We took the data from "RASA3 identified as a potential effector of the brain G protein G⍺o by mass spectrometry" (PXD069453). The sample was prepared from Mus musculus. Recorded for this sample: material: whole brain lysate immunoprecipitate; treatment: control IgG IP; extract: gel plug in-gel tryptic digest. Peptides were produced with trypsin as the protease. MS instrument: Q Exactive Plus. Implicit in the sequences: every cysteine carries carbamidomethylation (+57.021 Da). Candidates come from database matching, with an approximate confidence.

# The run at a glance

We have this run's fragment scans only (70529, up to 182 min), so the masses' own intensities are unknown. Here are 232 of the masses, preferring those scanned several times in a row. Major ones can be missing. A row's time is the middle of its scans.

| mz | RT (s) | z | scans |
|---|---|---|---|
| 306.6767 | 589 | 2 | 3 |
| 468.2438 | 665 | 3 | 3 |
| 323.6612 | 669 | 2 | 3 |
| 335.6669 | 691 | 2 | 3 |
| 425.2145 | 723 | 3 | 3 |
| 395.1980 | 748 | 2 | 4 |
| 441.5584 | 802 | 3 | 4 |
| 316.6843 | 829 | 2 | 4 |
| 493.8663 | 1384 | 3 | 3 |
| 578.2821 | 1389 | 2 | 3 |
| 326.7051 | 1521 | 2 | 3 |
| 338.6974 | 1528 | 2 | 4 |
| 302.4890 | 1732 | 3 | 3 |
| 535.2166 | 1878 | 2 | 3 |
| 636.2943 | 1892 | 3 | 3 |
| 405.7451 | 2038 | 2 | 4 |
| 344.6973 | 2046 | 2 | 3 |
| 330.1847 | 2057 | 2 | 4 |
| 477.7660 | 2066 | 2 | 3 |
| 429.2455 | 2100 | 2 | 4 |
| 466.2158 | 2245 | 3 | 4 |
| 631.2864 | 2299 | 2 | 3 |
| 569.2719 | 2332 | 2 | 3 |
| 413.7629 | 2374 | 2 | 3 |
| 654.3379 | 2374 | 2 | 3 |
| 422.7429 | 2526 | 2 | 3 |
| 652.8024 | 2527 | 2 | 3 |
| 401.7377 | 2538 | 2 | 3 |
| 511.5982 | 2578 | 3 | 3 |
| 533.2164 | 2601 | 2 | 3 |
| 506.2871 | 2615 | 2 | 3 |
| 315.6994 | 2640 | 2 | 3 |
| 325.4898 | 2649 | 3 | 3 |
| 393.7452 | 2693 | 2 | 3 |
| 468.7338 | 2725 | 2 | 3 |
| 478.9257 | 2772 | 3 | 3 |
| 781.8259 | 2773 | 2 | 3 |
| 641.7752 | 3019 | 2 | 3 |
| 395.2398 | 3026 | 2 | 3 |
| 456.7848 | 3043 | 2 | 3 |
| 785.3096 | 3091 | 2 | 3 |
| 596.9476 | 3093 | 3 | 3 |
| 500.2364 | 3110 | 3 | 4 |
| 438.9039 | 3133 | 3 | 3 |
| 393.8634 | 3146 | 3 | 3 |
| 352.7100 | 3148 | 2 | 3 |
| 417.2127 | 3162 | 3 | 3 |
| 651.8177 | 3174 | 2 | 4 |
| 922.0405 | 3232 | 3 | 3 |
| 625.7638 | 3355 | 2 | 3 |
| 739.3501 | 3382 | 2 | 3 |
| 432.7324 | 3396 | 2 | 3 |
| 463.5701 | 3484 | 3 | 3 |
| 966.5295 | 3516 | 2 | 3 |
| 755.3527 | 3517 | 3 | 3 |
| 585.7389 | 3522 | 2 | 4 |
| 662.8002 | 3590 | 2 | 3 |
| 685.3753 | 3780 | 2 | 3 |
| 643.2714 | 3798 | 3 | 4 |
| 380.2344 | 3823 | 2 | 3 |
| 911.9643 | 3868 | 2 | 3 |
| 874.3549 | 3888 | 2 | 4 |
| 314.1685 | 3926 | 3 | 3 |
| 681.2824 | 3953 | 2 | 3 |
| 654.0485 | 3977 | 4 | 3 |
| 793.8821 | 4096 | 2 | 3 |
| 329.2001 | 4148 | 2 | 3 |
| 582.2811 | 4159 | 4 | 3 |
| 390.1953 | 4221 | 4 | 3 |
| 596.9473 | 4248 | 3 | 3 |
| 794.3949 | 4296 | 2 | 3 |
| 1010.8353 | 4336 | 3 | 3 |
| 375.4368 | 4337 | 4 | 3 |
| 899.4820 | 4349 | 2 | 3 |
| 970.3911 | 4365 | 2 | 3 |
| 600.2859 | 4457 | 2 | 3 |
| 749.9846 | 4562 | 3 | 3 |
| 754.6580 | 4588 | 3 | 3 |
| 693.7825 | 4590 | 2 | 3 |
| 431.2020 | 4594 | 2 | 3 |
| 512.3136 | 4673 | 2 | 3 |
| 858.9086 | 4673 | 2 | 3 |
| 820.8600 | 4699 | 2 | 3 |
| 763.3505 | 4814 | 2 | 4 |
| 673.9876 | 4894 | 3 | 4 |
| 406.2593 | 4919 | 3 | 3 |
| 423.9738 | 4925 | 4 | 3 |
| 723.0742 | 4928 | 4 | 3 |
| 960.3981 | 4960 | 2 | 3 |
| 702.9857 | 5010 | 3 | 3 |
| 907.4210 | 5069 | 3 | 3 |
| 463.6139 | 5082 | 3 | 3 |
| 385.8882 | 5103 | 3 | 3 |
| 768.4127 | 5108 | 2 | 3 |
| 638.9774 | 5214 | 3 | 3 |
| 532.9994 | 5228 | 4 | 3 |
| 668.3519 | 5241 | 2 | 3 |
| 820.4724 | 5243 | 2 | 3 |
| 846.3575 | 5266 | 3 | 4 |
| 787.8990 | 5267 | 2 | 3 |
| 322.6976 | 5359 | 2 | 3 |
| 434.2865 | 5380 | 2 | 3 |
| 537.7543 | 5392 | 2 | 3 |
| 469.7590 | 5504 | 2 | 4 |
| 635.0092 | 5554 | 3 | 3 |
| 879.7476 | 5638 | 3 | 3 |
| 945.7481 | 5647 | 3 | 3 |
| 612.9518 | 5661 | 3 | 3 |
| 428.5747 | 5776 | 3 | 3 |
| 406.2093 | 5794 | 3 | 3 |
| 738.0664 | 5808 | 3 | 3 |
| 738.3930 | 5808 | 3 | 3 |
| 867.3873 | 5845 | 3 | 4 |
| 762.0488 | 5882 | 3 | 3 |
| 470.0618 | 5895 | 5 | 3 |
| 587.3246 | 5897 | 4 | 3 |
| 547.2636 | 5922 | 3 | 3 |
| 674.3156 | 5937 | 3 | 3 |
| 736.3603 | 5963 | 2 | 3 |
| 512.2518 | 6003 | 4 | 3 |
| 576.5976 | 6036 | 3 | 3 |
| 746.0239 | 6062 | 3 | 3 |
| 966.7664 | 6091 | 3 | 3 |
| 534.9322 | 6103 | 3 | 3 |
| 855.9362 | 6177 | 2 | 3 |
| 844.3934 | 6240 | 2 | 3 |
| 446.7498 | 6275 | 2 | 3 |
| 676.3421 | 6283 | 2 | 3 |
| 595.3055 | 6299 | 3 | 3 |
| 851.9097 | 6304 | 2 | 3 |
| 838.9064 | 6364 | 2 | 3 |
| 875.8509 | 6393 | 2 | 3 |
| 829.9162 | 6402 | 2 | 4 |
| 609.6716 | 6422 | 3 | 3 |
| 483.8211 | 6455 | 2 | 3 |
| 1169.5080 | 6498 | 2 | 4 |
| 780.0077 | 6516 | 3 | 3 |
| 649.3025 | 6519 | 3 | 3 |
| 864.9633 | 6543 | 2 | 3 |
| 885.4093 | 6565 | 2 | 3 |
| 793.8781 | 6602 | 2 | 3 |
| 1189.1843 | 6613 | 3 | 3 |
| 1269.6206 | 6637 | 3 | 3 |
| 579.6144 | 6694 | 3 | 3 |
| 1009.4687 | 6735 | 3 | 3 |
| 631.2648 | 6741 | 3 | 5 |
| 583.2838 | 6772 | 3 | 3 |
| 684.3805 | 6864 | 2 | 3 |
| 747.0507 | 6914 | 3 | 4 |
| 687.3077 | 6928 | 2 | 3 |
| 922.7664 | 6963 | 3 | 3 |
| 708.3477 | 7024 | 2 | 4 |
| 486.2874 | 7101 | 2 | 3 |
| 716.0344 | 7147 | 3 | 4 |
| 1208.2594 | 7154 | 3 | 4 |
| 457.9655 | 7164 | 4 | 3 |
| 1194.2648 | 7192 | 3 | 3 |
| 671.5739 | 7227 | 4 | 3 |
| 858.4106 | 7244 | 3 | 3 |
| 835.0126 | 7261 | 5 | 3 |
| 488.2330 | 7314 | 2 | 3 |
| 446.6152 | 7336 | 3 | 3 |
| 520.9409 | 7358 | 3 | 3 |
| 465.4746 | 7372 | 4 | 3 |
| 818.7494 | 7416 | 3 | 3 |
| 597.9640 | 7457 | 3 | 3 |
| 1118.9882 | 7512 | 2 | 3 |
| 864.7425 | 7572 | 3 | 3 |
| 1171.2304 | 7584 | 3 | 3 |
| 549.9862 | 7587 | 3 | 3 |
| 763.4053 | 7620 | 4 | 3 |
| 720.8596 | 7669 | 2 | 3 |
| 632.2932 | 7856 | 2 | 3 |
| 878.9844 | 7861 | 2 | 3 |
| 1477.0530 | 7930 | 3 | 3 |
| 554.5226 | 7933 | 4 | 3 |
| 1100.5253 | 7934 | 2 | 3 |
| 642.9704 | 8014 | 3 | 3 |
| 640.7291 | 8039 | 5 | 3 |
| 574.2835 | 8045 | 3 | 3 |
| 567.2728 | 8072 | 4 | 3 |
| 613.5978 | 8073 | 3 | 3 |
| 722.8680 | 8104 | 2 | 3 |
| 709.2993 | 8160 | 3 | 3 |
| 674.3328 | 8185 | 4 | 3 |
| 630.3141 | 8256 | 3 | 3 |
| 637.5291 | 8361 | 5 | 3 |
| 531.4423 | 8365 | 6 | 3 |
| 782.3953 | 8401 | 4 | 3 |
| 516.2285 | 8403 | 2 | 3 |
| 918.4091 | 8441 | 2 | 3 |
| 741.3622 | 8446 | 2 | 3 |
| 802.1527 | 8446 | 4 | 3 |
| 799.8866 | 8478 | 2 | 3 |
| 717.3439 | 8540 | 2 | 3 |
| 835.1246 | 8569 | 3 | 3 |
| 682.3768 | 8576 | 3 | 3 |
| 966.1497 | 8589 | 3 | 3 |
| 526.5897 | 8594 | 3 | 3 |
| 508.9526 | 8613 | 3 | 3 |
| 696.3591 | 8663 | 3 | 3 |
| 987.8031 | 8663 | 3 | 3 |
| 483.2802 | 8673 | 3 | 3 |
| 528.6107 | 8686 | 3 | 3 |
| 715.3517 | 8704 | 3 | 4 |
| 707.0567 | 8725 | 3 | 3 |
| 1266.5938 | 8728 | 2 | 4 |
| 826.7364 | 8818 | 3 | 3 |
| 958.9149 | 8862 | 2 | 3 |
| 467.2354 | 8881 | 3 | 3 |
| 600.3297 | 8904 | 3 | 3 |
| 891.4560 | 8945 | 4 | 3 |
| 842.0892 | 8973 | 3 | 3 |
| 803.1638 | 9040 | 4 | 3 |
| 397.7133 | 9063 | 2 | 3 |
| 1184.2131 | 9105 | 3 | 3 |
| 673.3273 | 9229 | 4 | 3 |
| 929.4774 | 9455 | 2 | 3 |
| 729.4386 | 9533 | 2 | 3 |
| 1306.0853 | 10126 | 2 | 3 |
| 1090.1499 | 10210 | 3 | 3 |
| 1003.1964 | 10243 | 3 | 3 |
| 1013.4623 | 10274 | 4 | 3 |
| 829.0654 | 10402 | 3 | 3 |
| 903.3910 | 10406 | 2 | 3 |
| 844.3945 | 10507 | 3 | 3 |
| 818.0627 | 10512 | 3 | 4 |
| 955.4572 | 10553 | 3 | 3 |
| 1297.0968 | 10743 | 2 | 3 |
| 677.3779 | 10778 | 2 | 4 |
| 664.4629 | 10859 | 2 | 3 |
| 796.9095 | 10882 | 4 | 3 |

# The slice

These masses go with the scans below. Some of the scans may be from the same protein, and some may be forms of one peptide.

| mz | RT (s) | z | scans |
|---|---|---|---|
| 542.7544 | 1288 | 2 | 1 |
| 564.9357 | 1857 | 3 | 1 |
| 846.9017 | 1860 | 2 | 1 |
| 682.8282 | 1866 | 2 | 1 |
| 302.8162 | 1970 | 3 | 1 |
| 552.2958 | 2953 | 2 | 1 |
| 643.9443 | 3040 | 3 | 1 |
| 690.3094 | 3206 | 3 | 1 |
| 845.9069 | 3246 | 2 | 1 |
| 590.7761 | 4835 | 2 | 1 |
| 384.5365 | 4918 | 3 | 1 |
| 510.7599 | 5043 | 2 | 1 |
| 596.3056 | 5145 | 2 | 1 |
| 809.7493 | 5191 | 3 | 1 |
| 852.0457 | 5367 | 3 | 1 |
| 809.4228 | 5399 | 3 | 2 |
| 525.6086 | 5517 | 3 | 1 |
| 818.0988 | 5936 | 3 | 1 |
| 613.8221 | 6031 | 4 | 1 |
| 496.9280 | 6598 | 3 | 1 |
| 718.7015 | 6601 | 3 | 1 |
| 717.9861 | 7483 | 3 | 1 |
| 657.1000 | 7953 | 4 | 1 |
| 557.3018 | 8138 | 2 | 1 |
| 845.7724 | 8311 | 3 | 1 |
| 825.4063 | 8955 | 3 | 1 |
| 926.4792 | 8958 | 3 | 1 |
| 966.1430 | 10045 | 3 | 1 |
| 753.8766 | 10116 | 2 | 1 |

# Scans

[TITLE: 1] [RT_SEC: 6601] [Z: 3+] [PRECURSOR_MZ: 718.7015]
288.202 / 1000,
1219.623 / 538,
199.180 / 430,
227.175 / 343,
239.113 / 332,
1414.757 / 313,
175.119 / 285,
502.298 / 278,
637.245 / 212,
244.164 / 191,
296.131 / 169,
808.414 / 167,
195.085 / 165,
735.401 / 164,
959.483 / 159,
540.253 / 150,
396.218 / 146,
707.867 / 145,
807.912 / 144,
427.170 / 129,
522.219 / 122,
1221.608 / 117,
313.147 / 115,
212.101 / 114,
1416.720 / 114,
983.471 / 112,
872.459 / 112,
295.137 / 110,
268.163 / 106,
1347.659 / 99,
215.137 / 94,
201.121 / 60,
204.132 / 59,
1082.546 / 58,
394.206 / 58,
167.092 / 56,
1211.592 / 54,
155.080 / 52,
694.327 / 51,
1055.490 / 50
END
Candidates, best first:
- THGMLPGLQPYSHYALNVR: very strong
Source protein: Neuronal cell adhesion molecule (Nrcam, Q810U4)
Peak identities: 175.119 -> y1; 239.113 -> b2; 268.163 -> int. LPG; 296.131 -> b3; 396.218 -> int. PGLQ; 427.170 -> b4; 540.253 -> b5; 694.327 -> b7; 735.401 -> y6; 807.912 -> y14^2; 808.414 -> y14^2+i; 872.459 -> y7; 959.483 -> y8; 1219.623 -> y10; 1347.659 -> y11

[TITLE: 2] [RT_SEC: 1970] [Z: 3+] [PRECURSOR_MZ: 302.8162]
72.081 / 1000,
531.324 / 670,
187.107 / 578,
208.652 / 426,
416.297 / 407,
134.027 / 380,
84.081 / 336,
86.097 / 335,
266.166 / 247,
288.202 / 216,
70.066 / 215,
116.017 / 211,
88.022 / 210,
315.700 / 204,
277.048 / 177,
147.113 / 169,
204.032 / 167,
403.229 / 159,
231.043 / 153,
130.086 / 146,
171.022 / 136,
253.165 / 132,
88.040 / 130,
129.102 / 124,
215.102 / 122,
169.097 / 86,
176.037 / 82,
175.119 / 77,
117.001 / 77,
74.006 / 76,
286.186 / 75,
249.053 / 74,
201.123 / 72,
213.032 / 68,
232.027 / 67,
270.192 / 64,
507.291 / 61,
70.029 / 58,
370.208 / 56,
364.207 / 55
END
Candidates, best first:
- [Acetyl]-M[Oxidation]ADDLKR: weak
- SVSDNDIR isolated at M+1: very weak
Source protein: Ragulator complex protein LAMTOR3 (Lamtor3, O88653), if the peptide is right
Peak identities for the leading candidate: 84.081 -> Imm-K-NH3; 86.097 -> Imm-L/I; 88.040 -> Imm-D; 175.119 -> y1; 208.652 -> y3^2; 266.166 -> y4^2; 286.186 -> y2-NH3; 416.297 -> y3; 531.324 -> y4

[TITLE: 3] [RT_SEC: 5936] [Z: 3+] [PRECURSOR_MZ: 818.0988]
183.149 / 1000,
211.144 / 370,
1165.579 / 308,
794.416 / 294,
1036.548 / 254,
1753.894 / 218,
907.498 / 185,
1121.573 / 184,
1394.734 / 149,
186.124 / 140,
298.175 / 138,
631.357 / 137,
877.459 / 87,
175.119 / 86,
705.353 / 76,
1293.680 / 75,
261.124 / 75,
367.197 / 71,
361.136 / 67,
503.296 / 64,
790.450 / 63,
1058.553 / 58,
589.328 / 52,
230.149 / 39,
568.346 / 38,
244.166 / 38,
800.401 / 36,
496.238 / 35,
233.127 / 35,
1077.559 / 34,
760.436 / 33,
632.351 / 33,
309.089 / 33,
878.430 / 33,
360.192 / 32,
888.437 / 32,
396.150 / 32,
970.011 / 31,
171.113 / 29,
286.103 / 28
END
Candidates, best first:
- [Delta:H(2)C(2)]-ALSSEGKPYVTKEELYQNLTR: strong
Source protein: Spectrin alpha chain, non-erythrocytic 1 (Sptan1, P16546)
Peak identities: 175.119 -> y1; 183.149 -> a2; 186.124 -> y3-H2O^2; 211.144 -> b2; 230.149 -> int. TK; 233.127 -> int. PY-CO; 261.124 -> int. PY; 298.175 -> b3; 360.192 -> int. PYV; 361.136 -> int. SSEG; 367.197 -> b4-H2O; 496.238 -> b5-H2O; 503.296 -> y4; 631.357 -> y5; 794.416 -> y6; 877.459 -> y14^2; 907.498 -> y7; 970.011 -> y16^2; 1036.548 -> y8; 1058.553 -> b10; 1121.573 -> y19^2; 1165.579 -> y9; 1293.680 -> y10; 1394.734 -> y11; 1753.894 -> y14

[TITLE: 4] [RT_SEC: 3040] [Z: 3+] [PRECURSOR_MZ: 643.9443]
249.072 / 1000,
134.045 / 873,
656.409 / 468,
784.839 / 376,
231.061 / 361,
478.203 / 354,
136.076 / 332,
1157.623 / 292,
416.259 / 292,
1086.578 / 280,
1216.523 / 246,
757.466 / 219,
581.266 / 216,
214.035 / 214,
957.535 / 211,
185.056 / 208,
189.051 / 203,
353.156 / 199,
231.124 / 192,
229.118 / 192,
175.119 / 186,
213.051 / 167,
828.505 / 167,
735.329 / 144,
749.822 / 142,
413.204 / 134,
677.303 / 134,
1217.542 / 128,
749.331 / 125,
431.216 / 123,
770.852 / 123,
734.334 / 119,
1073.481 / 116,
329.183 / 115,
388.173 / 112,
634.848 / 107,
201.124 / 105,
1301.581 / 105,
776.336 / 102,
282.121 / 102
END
Candidates, best first:
- DDKHGSYENAVHSGALDD: strong
Source protein: T-complex protein 1 subunit alpha (Tcp1, P11983)
Peak identities: 134.045 -> y1; 136.076 -> Imm-Y; 201.124 -> int. LD-CO; 213.051 -> b2-H2O; 229.118 -> int. LD; 231.061 -> b2; 249.072 -> y2; 282.121 -> int. HGS; 329.183 -> int. SGAL; 353.156 -> int. HSGA; 478.203 -> b4-H2O; 784.839 -> b15^2; 1216.523 -> b11

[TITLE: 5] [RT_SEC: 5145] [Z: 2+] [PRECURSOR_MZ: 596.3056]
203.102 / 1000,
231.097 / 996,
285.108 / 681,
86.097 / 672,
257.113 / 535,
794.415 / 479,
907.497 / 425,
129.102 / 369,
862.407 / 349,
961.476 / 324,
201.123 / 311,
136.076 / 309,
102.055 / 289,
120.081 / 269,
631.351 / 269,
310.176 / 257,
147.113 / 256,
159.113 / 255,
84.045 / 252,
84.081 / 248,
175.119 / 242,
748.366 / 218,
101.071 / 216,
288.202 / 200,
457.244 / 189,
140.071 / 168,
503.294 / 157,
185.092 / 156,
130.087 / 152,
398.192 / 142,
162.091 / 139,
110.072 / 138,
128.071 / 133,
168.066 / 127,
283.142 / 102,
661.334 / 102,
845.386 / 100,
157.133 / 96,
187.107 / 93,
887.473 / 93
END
Relative to scan 3, this peptide measures about 1260.68 Da lighter. Recurring here: that scan's y1, y4, y5, y6 and y7.
Candidates, best first:
- [Delta:H(2)C(2)]-EELYQNLTR: strong
Source protein: Spectrin alpha chain, non-erythrocytic 1 (Sptan1, P16546)
Peak identities: 84.045 -> Imm-E-H2O; 86.097 -> Imm-L/I; 101.071 -> Imm-Q; 102.055 -> Imm-E; 128.071 -> a1; 136.076 -> Imm-Y; 175.119 -> y1; 257.113 -> a2; 285.108 -> b2; 398.192 -> b3; 457.244 -> int. QNLT; 503.294 -> y4; 631.351 -> y5; 794.415 -> y6; 907.497 -> y7

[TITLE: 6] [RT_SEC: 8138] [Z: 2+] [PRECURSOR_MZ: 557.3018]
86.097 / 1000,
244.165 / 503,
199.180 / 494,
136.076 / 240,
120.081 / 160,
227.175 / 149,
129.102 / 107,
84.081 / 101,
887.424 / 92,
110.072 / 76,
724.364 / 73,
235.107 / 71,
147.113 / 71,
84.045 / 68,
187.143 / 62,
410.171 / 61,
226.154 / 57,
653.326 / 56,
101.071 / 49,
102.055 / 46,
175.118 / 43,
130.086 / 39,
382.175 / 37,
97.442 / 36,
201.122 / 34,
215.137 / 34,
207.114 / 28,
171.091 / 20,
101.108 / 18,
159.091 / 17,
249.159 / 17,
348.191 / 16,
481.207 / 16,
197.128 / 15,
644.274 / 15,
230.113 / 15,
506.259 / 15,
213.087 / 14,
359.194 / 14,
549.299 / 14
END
Candidates, best first:
- LLYAFFDPK: very strong
Source protein: Oligophrenin-1 (Ophn1, Q99J31)
Peak identities: 84.081 -> Imm-K-NH3; 86.097 -> Imm-L/I; 101.108 -> Imm-K; 120.081 -> Imm-F; 129.102 -> y1-H2O; 130.086 -> y1-NH3; 136.076 -> Imm-Y; 147.113 -> y1; 199.180 -> a2; 207.114 -> int. YA-CO; 213.087 -> int. DP; 226.154 -> y2-H2O; 227.175 -> b2; 235.107 -> int. YA; 244.165 -> y2; 348.191 -> int. LYA; 359.194 -> y3; 382.175 -> int. YAF; 410.171 -> int. FFD; 481.207 -> int. AFFD; 506.259 -> y4; 653.326 -> y5; 724.364 -> y6; 887.424 -> y7

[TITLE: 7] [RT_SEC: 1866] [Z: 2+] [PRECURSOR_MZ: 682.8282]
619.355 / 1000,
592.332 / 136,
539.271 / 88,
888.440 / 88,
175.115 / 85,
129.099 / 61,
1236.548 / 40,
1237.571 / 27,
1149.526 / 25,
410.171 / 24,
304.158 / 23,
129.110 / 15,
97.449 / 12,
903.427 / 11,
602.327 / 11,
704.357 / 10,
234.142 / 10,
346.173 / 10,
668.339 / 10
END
Candidates, best first:
- KSTCPSTLGEER: strong
Source protein: Probable thioesterase PNKD (Pnkd, Q69ZP3)
Peak identities: 304.158 -> y2; 704.357 -> y6; 888.440 -> y8; 1149.526 -> y10; 1236.548 -> y11

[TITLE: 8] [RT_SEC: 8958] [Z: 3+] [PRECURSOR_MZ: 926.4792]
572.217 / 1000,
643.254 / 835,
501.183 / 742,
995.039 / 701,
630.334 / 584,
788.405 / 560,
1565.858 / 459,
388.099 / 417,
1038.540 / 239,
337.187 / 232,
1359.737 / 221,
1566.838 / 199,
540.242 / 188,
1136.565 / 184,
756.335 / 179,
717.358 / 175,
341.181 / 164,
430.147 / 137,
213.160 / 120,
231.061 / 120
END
Candidates, best first:
- ESGLGGGAASPPAASPFLGLHIASPPNFR isolated at M+2: weak
Source protein: C-Jun-amino-terminal kinase-interacting protein 1 (Mapk8ip1, Q9WVI9), if the peptide is right
Peak identities: 337.187 -> int. PPAA; 540.242 -> b7-H2O; 630.334 -> y5; 717.358 -> y6; 788.405 -> y7; 995.039 -> y19^2; 1038.540 -> y9; 1565.858 -> y14

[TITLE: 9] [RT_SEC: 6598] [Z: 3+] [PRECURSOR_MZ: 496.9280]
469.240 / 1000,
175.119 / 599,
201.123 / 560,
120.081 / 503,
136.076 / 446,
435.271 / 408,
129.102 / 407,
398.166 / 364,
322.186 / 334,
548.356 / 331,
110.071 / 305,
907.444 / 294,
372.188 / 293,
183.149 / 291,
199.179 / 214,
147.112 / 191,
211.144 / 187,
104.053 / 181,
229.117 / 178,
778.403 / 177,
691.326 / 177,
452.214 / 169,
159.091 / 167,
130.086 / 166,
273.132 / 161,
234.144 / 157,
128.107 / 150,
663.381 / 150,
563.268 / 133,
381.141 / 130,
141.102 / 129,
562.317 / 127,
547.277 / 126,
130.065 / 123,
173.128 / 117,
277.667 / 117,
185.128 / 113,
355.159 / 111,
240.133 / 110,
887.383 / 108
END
Candidates, best first:
- KENPIEDDLIFR: very strong
Source protein: Tripartite motif-containing protein 2 (Trim2, Q9ESN6)
Peak identities: 120.081 -> Imm-F; 175.119 -> y1; 183.149 -> int. PI-CO; 201.123 -> int. DL-CO; 211.144 -> int. PI; 229.117 -> int. DL; 240.133 -> b2-H2O; 322.186 -> y2; 355.159 -> b3-NH3; 372.188 -> b3; 435.271 -> y3; 452.214 -> b4-NH3; 469.240 -> b4; 548.356 -> y4; 663.381 -> y5; 778.403 -> y6; 907.444 -> y7

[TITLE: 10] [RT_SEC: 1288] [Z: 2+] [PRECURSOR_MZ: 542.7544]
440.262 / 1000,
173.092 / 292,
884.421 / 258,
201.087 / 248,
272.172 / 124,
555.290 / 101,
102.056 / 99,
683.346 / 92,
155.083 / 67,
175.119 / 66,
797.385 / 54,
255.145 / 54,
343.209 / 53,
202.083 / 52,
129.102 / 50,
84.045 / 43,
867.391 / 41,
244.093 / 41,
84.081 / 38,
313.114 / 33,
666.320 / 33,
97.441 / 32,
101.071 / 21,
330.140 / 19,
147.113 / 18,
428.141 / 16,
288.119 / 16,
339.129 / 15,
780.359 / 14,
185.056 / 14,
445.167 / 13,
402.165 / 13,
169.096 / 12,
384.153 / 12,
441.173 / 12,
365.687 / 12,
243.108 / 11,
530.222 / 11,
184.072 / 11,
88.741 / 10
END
Candidates, best first:
- AESNQDPAPR: very strong
Source protein: C-Jun-amino-terminal kinase-interacting protein 1 (Mapk8ip1, Q9WVI9)
Peak identities: 84.045 -> Imm-E-H2O; 101.071 -> Imm-Q; 102.056 -> Imm-E; 169.096 -> int. PA; 173.092 -> a2; 175.119 -> y1; 184.072 -> int. SN-H2O; 201.087 -> b2; 202.083 -> int. SN; 243.108 -> int. NQ; 244.093 -> int. QD; 255.145 -> y2-NH3; 272.172 -> y2; 288.119 -> b3; 330.140 -> int. SNQ; 343.209 -> y3; 384.153 -> b4-H2O; 402.165 -> b4; 440.262 -> y4; 445.167 -> int. SNQD; 530.222 -> b5; 555.290 -> y5; 666.320 -> y6-NH3; 683.346 -> y6; 780.359 -> y7-NH3; 797.385 -> y7; 867.391 -> y8-NH3; 884.421 -> y8

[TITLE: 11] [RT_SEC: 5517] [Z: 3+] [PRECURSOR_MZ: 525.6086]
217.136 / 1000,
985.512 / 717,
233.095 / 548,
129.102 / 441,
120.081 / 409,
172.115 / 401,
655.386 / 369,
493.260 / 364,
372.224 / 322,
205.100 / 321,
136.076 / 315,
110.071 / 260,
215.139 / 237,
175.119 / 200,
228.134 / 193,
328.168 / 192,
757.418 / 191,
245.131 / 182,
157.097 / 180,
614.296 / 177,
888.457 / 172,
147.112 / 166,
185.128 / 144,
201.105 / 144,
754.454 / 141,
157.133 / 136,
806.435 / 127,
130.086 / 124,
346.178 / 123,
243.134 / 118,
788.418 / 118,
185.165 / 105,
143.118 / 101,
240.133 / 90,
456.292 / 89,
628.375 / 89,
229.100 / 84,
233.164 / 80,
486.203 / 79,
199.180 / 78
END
Candidates, best first:
- MLTMIPMEQKPGAK: very strong
Source protein: Oligophrenin-1 (Ophn1, Q99J31)
Peak identities: 129.102 -> y1-H2O; 130.086 -> y1-NH3; 147.112 -> y1; 217.136 -> a2; 245.131 -> b2; 328.168 -> b3-H2O; 346.178 -> b3; 372.224 -> y4; 486.203 -> int. PMEQ; 493.260 -> y9^2; 614.296 -> int. PMEQK; 628.375 -> y6; 757.418 -> y7; 888.457 -> y8; 985.512 -> y9
Likely interfering peptide: GGLALLPKDEQSHVGAAPALR (4+, m/z 525.79): 175.119 -> y1; 228.134 -> b3; 456.292 -> y4; 655.386 -> y7; 754.454 -> y8

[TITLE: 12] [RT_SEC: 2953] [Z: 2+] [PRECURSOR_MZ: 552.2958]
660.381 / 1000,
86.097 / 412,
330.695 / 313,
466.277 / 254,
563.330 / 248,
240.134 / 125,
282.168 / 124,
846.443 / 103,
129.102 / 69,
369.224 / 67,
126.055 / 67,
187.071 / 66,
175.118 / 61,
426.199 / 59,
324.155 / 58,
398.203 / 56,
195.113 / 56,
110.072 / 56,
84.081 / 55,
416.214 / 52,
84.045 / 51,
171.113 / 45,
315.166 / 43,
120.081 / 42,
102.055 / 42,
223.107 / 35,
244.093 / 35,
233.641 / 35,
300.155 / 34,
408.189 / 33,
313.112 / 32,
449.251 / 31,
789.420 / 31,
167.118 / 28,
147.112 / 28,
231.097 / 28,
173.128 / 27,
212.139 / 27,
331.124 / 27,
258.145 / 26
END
Candidates, best first:
- GSLGEPPPPPR: very strong
Source protein: C-Jun-amino-terminal kinase-interacting protein 1 (Mapk8ip1, Q9WVI9)
Peak identities: 84.045 -> Imm-E-H2O; 86.097 -> Imm-L/I; 102.055 -> Imm-E; 167.118 -> int. PP-CO; 171.113 -> int. LG; 175.118 -> y1; 187.071 -> int. GE; 195.113 -> int. PP; 240.134 -> b3-H2O; 258.145 -> b3; 282.168 -> y5^2; 300.155 -> int. LGE; 315.166 -> b4; 324.155 -> int. EPP; 330.695 -> y6^2; 369.224 -> y3; 426.199 -> b5-H2O; 449.251 -> y4-NH3; 466.277 -> y4; 563.330 -> y5; 660.381 -> y6; 789.420 -> y7; 846.443 -> y8

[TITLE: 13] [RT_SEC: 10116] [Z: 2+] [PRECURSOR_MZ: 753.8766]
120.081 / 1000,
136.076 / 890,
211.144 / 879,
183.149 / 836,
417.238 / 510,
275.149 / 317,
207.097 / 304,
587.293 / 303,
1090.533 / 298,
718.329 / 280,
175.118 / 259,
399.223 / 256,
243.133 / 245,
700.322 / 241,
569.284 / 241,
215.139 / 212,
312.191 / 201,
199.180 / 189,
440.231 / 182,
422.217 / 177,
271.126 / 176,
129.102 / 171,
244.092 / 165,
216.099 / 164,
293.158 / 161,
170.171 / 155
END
Candidates, best first: no reliable match

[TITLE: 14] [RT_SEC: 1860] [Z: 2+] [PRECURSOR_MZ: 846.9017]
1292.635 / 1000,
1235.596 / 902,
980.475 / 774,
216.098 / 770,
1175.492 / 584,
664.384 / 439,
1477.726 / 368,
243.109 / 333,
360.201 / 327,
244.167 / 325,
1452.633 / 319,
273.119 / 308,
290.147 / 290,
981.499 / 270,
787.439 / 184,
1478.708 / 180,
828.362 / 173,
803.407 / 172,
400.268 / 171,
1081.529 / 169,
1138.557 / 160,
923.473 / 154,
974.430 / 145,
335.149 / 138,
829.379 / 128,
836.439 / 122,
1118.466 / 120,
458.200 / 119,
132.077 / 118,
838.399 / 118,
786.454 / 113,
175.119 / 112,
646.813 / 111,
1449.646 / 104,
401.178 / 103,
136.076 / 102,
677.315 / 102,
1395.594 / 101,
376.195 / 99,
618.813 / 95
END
Candidates, best first:
- SQGQGPGTGSGDTYRPK: very strong
Source protein: C-Jun-amino-terminal kinase-interacting protein 1 (Mapk8ip1, Q9WVI9)
Peak identities: 136.076 -> Imm-Y; 216.098 -> b2; 243.109 -> int. GQG; 244.167 -> y2; 273.119 -> b3; 400.268 -> y3; 401.178 -> b4; 458.200 -> b5; 646.813 -> y13^2; 664.384 -> y5; 836.439 -> y7; 838.399 -> precursor-NH3^2; 923.473 -> y8; 980.475 -> y9; 1081.529 -> y10; 1138.557 -> y11; 1235.596 -> y12; 1292.635 -> y13; 1449.646 -> b15; 1477.726 -> y15

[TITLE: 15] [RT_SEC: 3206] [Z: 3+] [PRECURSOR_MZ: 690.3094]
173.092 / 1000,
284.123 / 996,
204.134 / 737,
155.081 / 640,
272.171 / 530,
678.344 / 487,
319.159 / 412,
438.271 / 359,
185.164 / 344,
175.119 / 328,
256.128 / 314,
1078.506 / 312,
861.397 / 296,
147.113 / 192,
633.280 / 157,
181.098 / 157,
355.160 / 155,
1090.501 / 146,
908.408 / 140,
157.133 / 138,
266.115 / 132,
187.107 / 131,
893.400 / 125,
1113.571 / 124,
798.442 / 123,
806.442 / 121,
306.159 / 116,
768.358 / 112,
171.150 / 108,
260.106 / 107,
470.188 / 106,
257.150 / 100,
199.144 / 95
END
Candidates, best first:
- [Delta:H(2)C(2)]-EQADYCVSHM[Oxidation]KPYVDGK: strong
Source protein: Spectrin alpha chain, non-erythrocytic 1 (Sptan1, P16546)
Peak identities: 147.113 -> y1; 187.107 -> y2-NH3; 204.134 -> y2; 256.128 -> a2; 260.106 -> int. CV; 266.115 -> b2-H2O; 284.123 -> b2; 319.159 -> y3; 355.160 -> b3; 470.188 -> b4; 678.344 -> y6; 806.442 -> y7; 861.397 -> y15-CH4SO^2; 893.400 -> y15^2; 1113.571 -> y10-CH4SO

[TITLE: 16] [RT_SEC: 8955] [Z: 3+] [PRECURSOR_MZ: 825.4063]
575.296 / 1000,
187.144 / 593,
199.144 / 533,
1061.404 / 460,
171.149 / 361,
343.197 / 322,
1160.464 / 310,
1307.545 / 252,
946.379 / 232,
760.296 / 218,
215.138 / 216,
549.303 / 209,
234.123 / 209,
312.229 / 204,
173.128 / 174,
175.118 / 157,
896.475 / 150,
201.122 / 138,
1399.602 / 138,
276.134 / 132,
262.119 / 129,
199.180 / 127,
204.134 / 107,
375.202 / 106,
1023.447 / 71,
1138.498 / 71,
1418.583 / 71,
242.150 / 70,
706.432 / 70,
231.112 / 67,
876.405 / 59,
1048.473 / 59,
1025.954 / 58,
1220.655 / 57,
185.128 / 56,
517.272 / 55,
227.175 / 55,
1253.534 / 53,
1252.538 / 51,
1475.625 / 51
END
Candidates, best first:
- VVLLWVNNHFNDFEGDPAMTR: strong
Source protein: Rap guanine nucleotide exchange factor 2 (Rapgef2, Q8CHG7)
Peak identities: 171.149 -> a2; 175.118 -> y1; 199.144 -> b2; 231.112 -> y4-NH3^2; 312.229 -> b3; 575.296 -> y5; 876.405 -> y8; 1023.447 -> y9; 1138.498 -> y10; 1252.538 -> y11; 1253.534 -> y11+i; 1399.602 -> y12

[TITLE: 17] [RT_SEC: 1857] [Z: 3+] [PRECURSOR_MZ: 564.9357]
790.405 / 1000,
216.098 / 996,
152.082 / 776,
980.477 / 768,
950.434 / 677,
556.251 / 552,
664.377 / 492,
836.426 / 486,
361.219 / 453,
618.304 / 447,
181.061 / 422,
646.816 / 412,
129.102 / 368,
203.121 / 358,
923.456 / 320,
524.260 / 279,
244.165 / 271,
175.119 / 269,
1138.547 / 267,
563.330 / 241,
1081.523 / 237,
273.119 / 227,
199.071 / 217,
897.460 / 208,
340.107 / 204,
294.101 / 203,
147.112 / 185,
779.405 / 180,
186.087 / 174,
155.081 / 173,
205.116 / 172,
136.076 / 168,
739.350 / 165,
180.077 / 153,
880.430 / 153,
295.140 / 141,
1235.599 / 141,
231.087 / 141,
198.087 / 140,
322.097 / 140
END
Same neutral mass as scan 14, at another charge and at about the same time. Recurring here: scan 14's y5, y7, y8, y9, y10, y11, y12 and y13^2.
Candidates, best first:
- SQGQGPGTGSGDTYRPK: very strong
Source protein: C-Jun-amino-terminal kinase-interacting protein 1 (Mapk8ip1, Q9WVI9)
Peak identities: 129.102 -> y1-H2O; 136.076 -> Imm-Y; 147.112 -> y1; 155.081 -> int. GP; 186.087 -> int. QG; 198.087 -> b2-H2O; 199.071 -> b2-NH3; 216.098 -> b2; 244.165 -> y2; 273.119 -> b3; 563.330 -> y4; 618.304 -> y12^2; 646.816 -> y13^2; 664.377 -> y5; 739.350 -> y15^2; 779.405 -> y6; 836.426 -> y7; 923.456 -> y8; 980.477 -> y9; 1081.523 -> y10; 1138.547 -> y11; 1235.599 -> y12

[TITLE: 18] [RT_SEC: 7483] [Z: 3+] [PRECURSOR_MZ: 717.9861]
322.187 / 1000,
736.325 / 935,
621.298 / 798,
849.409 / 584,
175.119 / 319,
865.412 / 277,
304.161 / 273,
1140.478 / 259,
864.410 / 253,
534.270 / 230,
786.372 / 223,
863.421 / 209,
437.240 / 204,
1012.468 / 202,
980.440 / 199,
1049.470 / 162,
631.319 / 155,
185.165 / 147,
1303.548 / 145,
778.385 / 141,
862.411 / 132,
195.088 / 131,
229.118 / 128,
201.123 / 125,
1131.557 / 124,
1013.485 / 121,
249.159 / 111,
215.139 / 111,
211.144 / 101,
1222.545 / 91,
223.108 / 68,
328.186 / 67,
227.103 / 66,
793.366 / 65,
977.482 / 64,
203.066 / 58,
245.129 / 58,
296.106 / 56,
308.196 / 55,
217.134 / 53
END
Candidates, best first:
- GHPPLEFSDCYLDSPDFR: very strong
Source protein: Oligophrenin-1 (Ophn1, Q99J31)
Peak identities: 175.119 -> y1; 195.088 -> b2; 201.123 -> int. LD-CO; 203.066 -> int. SD; 211.144 -> int. PL; 229.118 -> int. LD; 308.196 -> int. PPL; 322.187 -> y2; 437.240 -> int. PPLE; 534.270 -> y4; 621.298 -> y5; 631.319 -> b6; 736.325 -> y6; 778.385 -> b7; 849.409 -> y7; 865.412 -> b8; 980.440 -> b9; 1012.468 -> y8; 1140.478 -> b10; 1303.548 -> b11

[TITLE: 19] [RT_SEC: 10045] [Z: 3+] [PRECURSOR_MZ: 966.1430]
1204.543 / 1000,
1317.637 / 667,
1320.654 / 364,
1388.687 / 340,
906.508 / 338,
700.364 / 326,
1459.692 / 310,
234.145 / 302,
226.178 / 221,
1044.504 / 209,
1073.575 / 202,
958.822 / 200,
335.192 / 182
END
Candidates, best first:
- LPGGNGPSILSDETVAAICCALHEVTSK: strong
Source protein: Plakophilin-4 (Pkp4, Q68FH0)
Peak identities: 234.145 -> y2; 335.192 -> y3; 700.364 -> y6; 906.508 -> b10; 1044.504 -> y9; 1204.543 -> y10; 1317.637 -> y11; 1320.654 -> b14-H2O; 1388.687 -> y12; 1459.692 -> y13

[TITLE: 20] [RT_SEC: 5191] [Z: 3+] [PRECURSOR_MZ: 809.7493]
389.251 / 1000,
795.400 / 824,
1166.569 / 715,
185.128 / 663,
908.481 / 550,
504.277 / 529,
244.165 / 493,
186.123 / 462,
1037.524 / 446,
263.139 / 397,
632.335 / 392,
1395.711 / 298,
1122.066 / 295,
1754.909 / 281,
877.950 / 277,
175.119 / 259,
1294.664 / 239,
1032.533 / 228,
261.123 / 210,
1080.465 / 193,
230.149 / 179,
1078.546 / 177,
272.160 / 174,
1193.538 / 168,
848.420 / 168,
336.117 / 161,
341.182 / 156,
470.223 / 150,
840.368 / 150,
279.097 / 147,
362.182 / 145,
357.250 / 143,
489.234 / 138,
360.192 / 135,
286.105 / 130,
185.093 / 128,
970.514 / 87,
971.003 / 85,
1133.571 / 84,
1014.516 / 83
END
Candidates, best first:
- ALSSEGKPYVTKEELYQN[Deamidated]LTR: very strong
Source protein: Spectrin alpha chain, non-erythrocytic 1 (Sptan1, P16546)
Peak identities: 175.119 -> y1; 185.128 -> b2; 186.123 -> y3-H2O^2; 230.149 -> int. TK; 244.165 -> a3; 261.123 -> int. PY; 263.139 -> int. YV; 272.160 -> b3; 341.182 -> b4-H2O; 360.192 -> int. PYV; 389.251 -> y3; 470.223 -> b5-H2O; 504.277 -> y4; 632.335 -> y5; 795.400 -> y6; 877.950 -> y14^2; 908.481 -> y7; 970.514 -> y16^2; 1014.516 -> b10-H2O; 1032.533 -> b10; 1037.524 -> y8; 1078.546 -> y18^2; 1122.066 -> y19^2; 1166.569 -> y9; 1294.664 -> y10; 1395.711 -> y11; 1754.909 -> y14

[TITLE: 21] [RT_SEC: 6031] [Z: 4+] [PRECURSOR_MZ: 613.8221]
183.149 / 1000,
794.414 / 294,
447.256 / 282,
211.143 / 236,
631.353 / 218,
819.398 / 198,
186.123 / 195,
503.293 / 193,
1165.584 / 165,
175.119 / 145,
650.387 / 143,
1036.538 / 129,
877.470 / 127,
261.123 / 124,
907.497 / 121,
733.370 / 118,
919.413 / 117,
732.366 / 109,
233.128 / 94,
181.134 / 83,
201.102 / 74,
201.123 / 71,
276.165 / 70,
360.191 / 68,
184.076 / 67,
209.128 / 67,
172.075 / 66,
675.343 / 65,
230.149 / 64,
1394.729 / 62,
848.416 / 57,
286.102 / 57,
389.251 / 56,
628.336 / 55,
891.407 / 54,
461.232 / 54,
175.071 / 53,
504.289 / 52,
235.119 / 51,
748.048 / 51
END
Same neutral mass as scan 3, in a different charge state, but 2 min later. Recurring here: scan 3's y1, y4, y5, y6, y7, y8, y9 and y11.
Candidates, best first:
- [Delta:H(2)C(2)]-ALSSEGKPYVTKEELYQNLTR: strong
Source protein: Spectrin alpha chain, non-erythrocytic 1 (Sptan1, P16546)
Peak identities: 175.071 -> int. SS; 175.119 -> y1; 183.149 -> a2; 186.123 -> y3-H2O^2; 201.123 -> int. LS; 211.143 -> b2; 230.149 -> int. TK; 233.128 -> int. PY-CO; 261.123 -> int. PY; 276.165 -> y2; 360.191 -> int. PYV; 389.251 -> y3; 503.293 -> y4; 631.353 -> y5; 748.048 -> y19^3; 794.414 -> y6; 907.497 -> y7; 1036.538 -> y8; 1165.584 -> y9; 1394.729 -> y11

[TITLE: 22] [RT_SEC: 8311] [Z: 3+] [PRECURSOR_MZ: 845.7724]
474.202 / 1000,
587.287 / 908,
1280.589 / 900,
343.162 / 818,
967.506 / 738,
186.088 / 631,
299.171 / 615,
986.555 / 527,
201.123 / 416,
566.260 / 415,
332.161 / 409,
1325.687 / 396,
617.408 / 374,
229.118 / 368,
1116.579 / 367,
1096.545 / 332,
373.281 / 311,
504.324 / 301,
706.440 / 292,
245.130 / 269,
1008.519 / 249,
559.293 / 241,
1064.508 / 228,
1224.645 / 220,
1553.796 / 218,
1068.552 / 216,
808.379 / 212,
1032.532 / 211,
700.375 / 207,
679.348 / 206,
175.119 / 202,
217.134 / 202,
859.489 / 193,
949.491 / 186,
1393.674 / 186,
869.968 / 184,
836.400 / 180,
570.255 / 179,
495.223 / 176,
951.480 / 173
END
Candidates, best first:
- GVFPAYYAIEVTKEPEHMAALAK: strong
Source protein: C-Jun-amino-terminal kinase-interacting protein 1 (Mapk8ip1, Q9WVI9)
Peak identities: 201.123 -> y2-NH3; 332.161 -> int. PAY; 495.223 -> int. PAYY; 566.260 -> int. PAYYA; 679.348 -> int. PAYYAI; 949.491 -> y9-H2O; 967.506 -> y9; 1032.532 -> y18^2; 1096.545 -> y10; 1116.579 -> y20^2; 1224.645 -> y11; 1325.687 -> y12; 1553.796 -> y14

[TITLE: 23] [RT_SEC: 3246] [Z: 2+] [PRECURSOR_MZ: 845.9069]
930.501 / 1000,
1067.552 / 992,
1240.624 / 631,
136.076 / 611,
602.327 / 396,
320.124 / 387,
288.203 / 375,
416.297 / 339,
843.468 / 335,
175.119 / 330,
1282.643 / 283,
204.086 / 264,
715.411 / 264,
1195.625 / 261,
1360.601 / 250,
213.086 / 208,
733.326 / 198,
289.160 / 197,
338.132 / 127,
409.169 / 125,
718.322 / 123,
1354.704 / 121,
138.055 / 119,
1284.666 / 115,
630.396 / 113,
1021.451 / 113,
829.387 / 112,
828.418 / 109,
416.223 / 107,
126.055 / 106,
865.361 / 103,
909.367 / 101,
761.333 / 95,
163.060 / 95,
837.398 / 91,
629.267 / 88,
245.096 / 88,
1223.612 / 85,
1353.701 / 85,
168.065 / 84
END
Candidates, best first:
- SSYASQHSQLGQELR: very strong
Source protein: Plakophilin-4 (Pkp4, Q68FH0)
Peak identities: 136.076 -> Imm-Y; 175.119 -> y1; 288.203 -> y2; 320.124 -> b3-H2O; 338.132 -> b3; 409.169 -> b4; 602.327 -> y5; 629.267 -> b12-NH3^2; 715.411 -> y6; 733.326 -> a7; 761.333 -> b7; 837.398 -> precursor-NH3^2; 843.468 -> y7; 930.501 -> y8; 1067.552 -> y9; 1195.625 -> y10; 1282.643 -> y11; 1353.701 -> y12; 1354.704 -> y12+i

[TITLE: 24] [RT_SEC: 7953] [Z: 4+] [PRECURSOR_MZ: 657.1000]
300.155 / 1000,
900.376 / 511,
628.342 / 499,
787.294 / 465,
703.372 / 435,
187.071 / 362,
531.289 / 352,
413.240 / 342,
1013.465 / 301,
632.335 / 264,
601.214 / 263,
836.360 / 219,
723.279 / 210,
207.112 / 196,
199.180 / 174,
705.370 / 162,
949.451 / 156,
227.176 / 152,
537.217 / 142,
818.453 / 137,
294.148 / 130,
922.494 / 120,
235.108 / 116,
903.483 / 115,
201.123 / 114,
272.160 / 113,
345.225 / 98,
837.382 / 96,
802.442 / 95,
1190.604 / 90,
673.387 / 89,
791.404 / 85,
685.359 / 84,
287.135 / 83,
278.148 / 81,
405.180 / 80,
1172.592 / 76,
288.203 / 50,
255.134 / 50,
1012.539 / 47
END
Candidates, best first:
- SIHNLGTILTTNAVASETVATGEGLR: strong
Source protein: Tripartite motif-containing protein 2 (Trim2, Q9ESN6)
Peak identities: 201.123 -> b2; 272.160 -> int. LGT; 287.135 -> int. TNA; 288.203 -> y2; 300.155 -> int. EGL; 345.225 -> y3; 531.289 -> y5; 632.335 -> y6; 685.359 -> y7-H2O; 703.372 -> y7; 705.370 -> b7-H2O; 802.442 -> y8; 818.453 -> b8-H2O; 903.483 -> y9; 1172.592 -> y12-H2O; 1190.604 -> y12

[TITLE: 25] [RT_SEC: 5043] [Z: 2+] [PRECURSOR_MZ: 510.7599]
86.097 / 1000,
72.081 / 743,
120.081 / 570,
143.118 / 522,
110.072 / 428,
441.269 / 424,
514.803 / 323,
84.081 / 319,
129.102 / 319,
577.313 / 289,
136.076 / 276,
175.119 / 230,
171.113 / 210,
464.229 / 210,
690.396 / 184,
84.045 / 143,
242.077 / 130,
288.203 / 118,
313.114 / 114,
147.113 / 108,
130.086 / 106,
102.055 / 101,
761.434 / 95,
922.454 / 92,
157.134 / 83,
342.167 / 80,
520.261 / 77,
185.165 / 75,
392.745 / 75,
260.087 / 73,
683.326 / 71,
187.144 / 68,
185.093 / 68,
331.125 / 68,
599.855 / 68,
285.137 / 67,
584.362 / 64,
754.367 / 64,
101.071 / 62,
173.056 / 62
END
Candidates, best first:
- DGSALISAMR: very strong
Source protein: Oligophrenin-1 (Ophn1, Q99J31)
Peak identities: 86.097 -> Imm-L/I; 173.056 -> b2; 175.119 -> y1; 242.077 -> b3-H2O; 260.087 -> b3; 313.114 -> b4-H2O; 331.125 -> b4; 464.229 -> y4; 577.313 -> y5; 690.396 -> y6; 761.434 -> y7

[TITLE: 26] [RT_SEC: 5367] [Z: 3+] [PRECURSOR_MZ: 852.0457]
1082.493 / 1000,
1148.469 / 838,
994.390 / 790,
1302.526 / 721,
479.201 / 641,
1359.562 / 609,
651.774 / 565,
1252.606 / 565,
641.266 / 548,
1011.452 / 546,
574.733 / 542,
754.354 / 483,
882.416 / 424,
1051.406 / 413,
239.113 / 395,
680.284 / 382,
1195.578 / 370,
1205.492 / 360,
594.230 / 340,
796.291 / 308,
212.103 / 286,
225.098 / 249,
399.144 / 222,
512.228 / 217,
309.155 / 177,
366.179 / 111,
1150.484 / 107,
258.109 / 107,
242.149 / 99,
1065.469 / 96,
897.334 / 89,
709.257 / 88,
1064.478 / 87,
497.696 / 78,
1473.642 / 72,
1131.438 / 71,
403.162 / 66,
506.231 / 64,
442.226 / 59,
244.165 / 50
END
Candidates, best first:
- THCLELQEALGPGPGPTSDDGCSR: very strong
Source protein: Probable thioesterase PNKD (Pnkd, Q69ZP3)
Peak identities: 212.103 -> int. GPG; 239.113 -> b2; 242.149 -> int. LQ; 258.109 -> int. QE; 309.155 -> int. GPGP; 399.144 -> b3; 403.162 -> int. CLE; 442.226 -> int. LQEA; 479.201 -> y4; 497.696 -> y9^2; 506.231 -> b8^2; 512.228 -> b4; 574.733 -> y11^2; 594.230 -> y5; 641.266 -> b5; 651.774 -> y13^2; 680.284 -> y14^2; 709.257 -> y6; 754.354 -> b6; 796.291 -> y7; 882.416 -> b7; 897.334 -> y8; 994.390 -> y9; 1011.452 -> b8; 1051.406 -> y10; 1064.478 -> b9-H2O; 1065.469 -> b9-NH3; 1082.493 -> b9; 1131.438 -> y11-NH3; 1148.469 -> y11; 1195.578 -> b10; 1205.492 -> y12; 1252.606 -> b11; 1302.526 -> y13; 1359.562 -> y14

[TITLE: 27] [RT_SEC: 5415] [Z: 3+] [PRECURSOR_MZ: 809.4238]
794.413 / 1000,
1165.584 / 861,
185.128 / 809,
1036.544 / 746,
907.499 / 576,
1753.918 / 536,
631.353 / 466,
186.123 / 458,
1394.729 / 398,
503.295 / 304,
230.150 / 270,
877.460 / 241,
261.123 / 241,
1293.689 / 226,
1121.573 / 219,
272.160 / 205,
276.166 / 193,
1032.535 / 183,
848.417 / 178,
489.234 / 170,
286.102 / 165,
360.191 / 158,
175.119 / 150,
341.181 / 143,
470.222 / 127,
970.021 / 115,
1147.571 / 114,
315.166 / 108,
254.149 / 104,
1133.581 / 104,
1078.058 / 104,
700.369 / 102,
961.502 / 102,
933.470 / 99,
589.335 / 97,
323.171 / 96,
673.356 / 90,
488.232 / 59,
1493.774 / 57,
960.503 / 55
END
Compared with scan 20, this peptide measures about 0.98 Da lighter. The peaks in common include that scan's b2, b3, b10 and y1. Shifted by that mass: that scan's y4 to 503.295, y5 to 631.353, y6 to 794.413, y7 to 907.499, y8 to 1036.544.
Candidates, best first:
- ALSSEGKPYVTKEELYQNLTR: very strong
Source protein: Spectrin alpha chain, non-erythrocytic 1 (Sptan1, P16546)
Peak identities: 175.119 -> y1; 185.128 -> b2; 186.123 -> y3-H2O^2; 230.150 -> int. TK; 254.149 -> b3-H2O; 261.123 -> int. PY; 272.160 -> b3; 276.166 -> y2; 315.166 -> int. EGK; 341.181 -> b4-H2O; 360.191 -> int. PYV; 470.222 -> b5-H2O; 488.232 -> b5; 503.295 -> y4; 589.335 -> int. PYVTK; 631.353 -> y5; 673.356 -> b7; 794.413 -> y6; 877.460 -> y14^2; 907.499 -> y7; 933.470 -> b9; 961.502 -> y16-NH3^2; 970.021 -> y16^2; 1032.535 -> b10; 1036.544 -> y8; 1078.058 -> y18^2; 1121.573 -> y19^2; 1133.581 -> b11; 1147.571 -> y9-H2O; 1165.584 -> y9; 1293.689 -> y10; 1394.729 -> y11; 1753.918 -> y14

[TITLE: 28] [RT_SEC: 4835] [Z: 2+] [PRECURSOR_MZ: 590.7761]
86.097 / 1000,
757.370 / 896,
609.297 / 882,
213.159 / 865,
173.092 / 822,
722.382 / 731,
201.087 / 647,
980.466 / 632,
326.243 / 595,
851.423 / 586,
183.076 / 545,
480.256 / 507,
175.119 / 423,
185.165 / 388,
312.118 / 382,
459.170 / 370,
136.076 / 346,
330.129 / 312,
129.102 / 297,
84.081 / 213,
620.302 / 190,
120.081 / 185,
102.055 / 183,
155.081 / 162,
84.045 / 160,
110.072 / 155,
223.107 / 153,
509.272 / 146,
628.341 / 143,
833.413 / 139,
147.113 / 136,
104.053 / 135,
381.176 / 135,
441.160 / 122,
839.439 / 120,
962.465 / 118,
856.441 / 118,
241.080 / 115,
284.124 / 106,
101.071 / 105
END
Candidates, best first:
- [Delta:H(2)C(2)]-SSEEIESAFR: strong
Source protein: Spectrin alpha chain, non-erythrocytic 1 (Sptan1, P16546)
Peak identities: 84.045 -> Imm-E-H2O; 86.097 -> Imm-L/I; 102.055 -> Imm-E; 120.081 -> Imm-F; 173.092 -> a2; 175.119 -> y1; 183.076 -> b2-H2O; 201.087 -> b2; 312.118 -> b3-H2O; 330.129 -> b3; 441.160 -> b4-H2O; 459.170 -> b4; 480.256 -> y4; 609.297 -> y5; 722.382 -> y6; 833.413 -> y7-H2O; 851.423 -> y7; 980.466 -> y8

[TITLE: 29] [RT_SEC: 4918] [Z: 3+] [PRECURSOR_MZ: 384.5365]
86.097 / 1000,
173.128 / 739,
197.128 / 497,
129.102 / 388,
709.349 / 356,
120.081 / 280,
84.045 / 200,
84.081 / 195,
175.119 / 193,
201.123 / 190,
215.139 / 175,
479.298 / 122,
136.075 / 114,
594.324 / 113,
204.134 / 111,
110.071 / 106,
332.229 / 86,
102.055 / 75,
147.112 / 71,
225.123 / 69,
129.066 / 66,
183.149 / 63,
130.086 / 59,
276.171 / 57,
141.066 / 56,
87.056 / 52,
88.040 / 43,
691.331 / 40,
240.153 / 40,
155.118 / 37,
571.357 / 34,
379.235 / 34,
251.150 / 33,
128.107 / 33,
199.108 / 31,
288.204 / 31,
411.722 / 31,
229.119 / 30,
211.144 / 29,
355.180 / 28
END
Candidates, best first:
- ELSLDDFKGK: very strong
Source protein: Thioredoxin-dependent peroxide reductase, mitochondrial (Prdx3, P20108)
Peak identities: 84.045 -> Imm-E-H2O; 84.081 -> Imm-K-NH3; 86.097 -> Imm-L/I; 88.040 -> Imm-D; 102.055 -> a1; 120.081 -> Imm-F; 129.102 -> y1-H2O; 130.086 -> y1-NH3; 147.112 -> y1; 173.128 -> int. LS-CO; 201.123 -> int. LS; 204.134 -> y2; 215.139 -> a2; 225.123 -> b2-H2O; 229.119 -> int. LD; 240.153 -> y4^2; 276.171 -> int. FK; 332.229 -> y3; 355.180 -> y6^2; 411.722 -> y7^2; 479.298 -> y4; 594.324 -> y5; 709.349 -> y6

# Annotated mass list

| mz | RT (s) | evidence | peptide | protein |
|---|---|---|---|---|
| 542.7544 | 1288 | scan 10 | AESNQDPAPR | Mapk8ip1 |
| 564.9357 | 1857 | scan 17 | SQGQGPGTGSGDTYRPK | Mapk8ip1 |
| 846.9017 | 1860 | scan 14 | SQGQGPGTGSGDTYRPK | Mapk8ip1 |
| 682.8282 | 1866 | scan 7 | KSTCPSTLGEER | Pnkd |
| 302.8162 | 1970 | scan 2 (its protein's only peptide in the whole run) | [Acetyl]-M[Oxidation]ADDLKR (only a guess) | Lamtor3, if the peptide is right (rests on one peptide) |
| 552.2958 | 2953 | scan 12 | GSLGEPPPPPR | Mapk8ip1 |
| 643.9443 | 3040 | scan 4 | DDKHGSYENAVHSGALDD | Tcp1 |
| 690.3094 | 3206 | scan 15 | [Delta:H(2)C(2)]-EQADYCVSHM[Oxidation]KPYVDGK | Sptan1 |
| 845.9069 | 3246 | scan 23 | SSYASQHSQLGQELR | Pkp4 |
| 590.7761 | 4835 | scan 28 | [Delta:H(2)C(2)]-SSEEIESAFR | Sptan1 |
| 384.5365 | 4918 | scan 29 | ELSLDDFKGK | Prdx3 |
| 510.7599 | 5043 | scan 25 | DGSALISAMR | Ophn1 |
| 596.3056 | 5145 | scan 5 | [Delta:H(2)C(2)]-EELYQNLTR | Sptan1 |
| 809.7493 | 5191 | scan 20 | ALSSEGKPYVTKEELYQN[Deamidated]LTR | Sptan1 |
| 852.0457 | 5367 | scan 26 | THCLELQEALGPGPGPTSDDGCSR | Pnkd |
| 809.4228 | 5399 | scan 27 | ALSSEGKPYVTKEELYQNLTR | Sptan1 |
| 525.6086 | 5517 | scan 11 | MLTMIPMEQKPGAK | Ophn1 |
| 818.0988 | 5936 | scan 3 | [Delta:H(2)C(2)]-ALSSEGKPYVTKEELYQNLTR | Sptan1 |
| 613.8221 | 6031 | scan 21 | [Delta:H(2)C(2)]-ALSSEGKPYVTKEELYQNLTR | Sptan1 |
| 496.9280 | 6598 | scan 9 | KENPIEDDLIFR | Trim2 |
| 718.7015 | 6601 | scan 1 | THGMLPGLQPYSHYALNVR | Nrcam |
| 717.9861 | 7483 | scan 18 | GHPPLEFSDCYLDSPDFR | Ophn1 |
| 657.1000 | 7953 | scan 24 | SIHNLGTILTTNAVASETVATGEGLR | Trim2 |
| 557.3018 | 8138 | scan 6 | LLYAFFDPK | Ophn1 |
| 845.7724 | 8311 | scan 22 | GVFPAYYAIEVTKEPEHMAALAK | Mapk8ip1 |
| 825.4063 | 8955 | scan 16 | VVLLWVNNHFNDFEGDPAMTR | Rapgef2 |
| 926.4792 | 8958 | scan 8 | ESGLGGGAASPPAASPFLGLHIASPPNFR isolated at M+2 (uncertain) | Mapk8ip1, if the peptide is right |
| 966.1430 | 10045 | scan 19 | LPGGNGPSILSDETVAAICCALHEVTSK | Pkp4 |
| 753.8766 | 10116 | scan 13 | unknown | - |

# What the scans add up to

- Scans 3, 5, 15, 20, 21, 27 and 28: 4 peptides of Spectrin alpha chain, non-erythrocytic 1 (Sptan1, P16546). These scans cover residues 2405-2452 of its 2472 residues.
- Scans 6, 11, 18 and 25: 4 peptides of Oligophrenin-1 (Ophn1, Q99J31). These scans cover residues 2-19, 42-51, 297-310 and 420-428 of its 802 residues.
- Scans 7 and 26: 2 peptides of Probable thioesterase PNKD (Pnkd, Q69ZP3). These scans cover residues 326-337 and 345-368 of its 385 residues.
- Scans 9 and 24: 2 peptides of Tripartite motif-containing protein 2 (Trim2, Q9ESN6). These scans cover residues 311-336 and 464-475 of its 744 residues.
- Scans 10, 12, 14, 17 and 22: 4 peptides of C-Jun-amino-terminal kinase-interacting protein 1 (Mapk8ip1, Q9WVI9). These scans cover residues 129-155, 350-360 and 533-555 of its 707 residues. Scan 8 may belong here too.
- Scans 19 and 23: 2 peptides of Plakophilin-4 (Pkp4, Q68FH0). These scans cover residues 387-401 and 920-947 of its 1190 residues.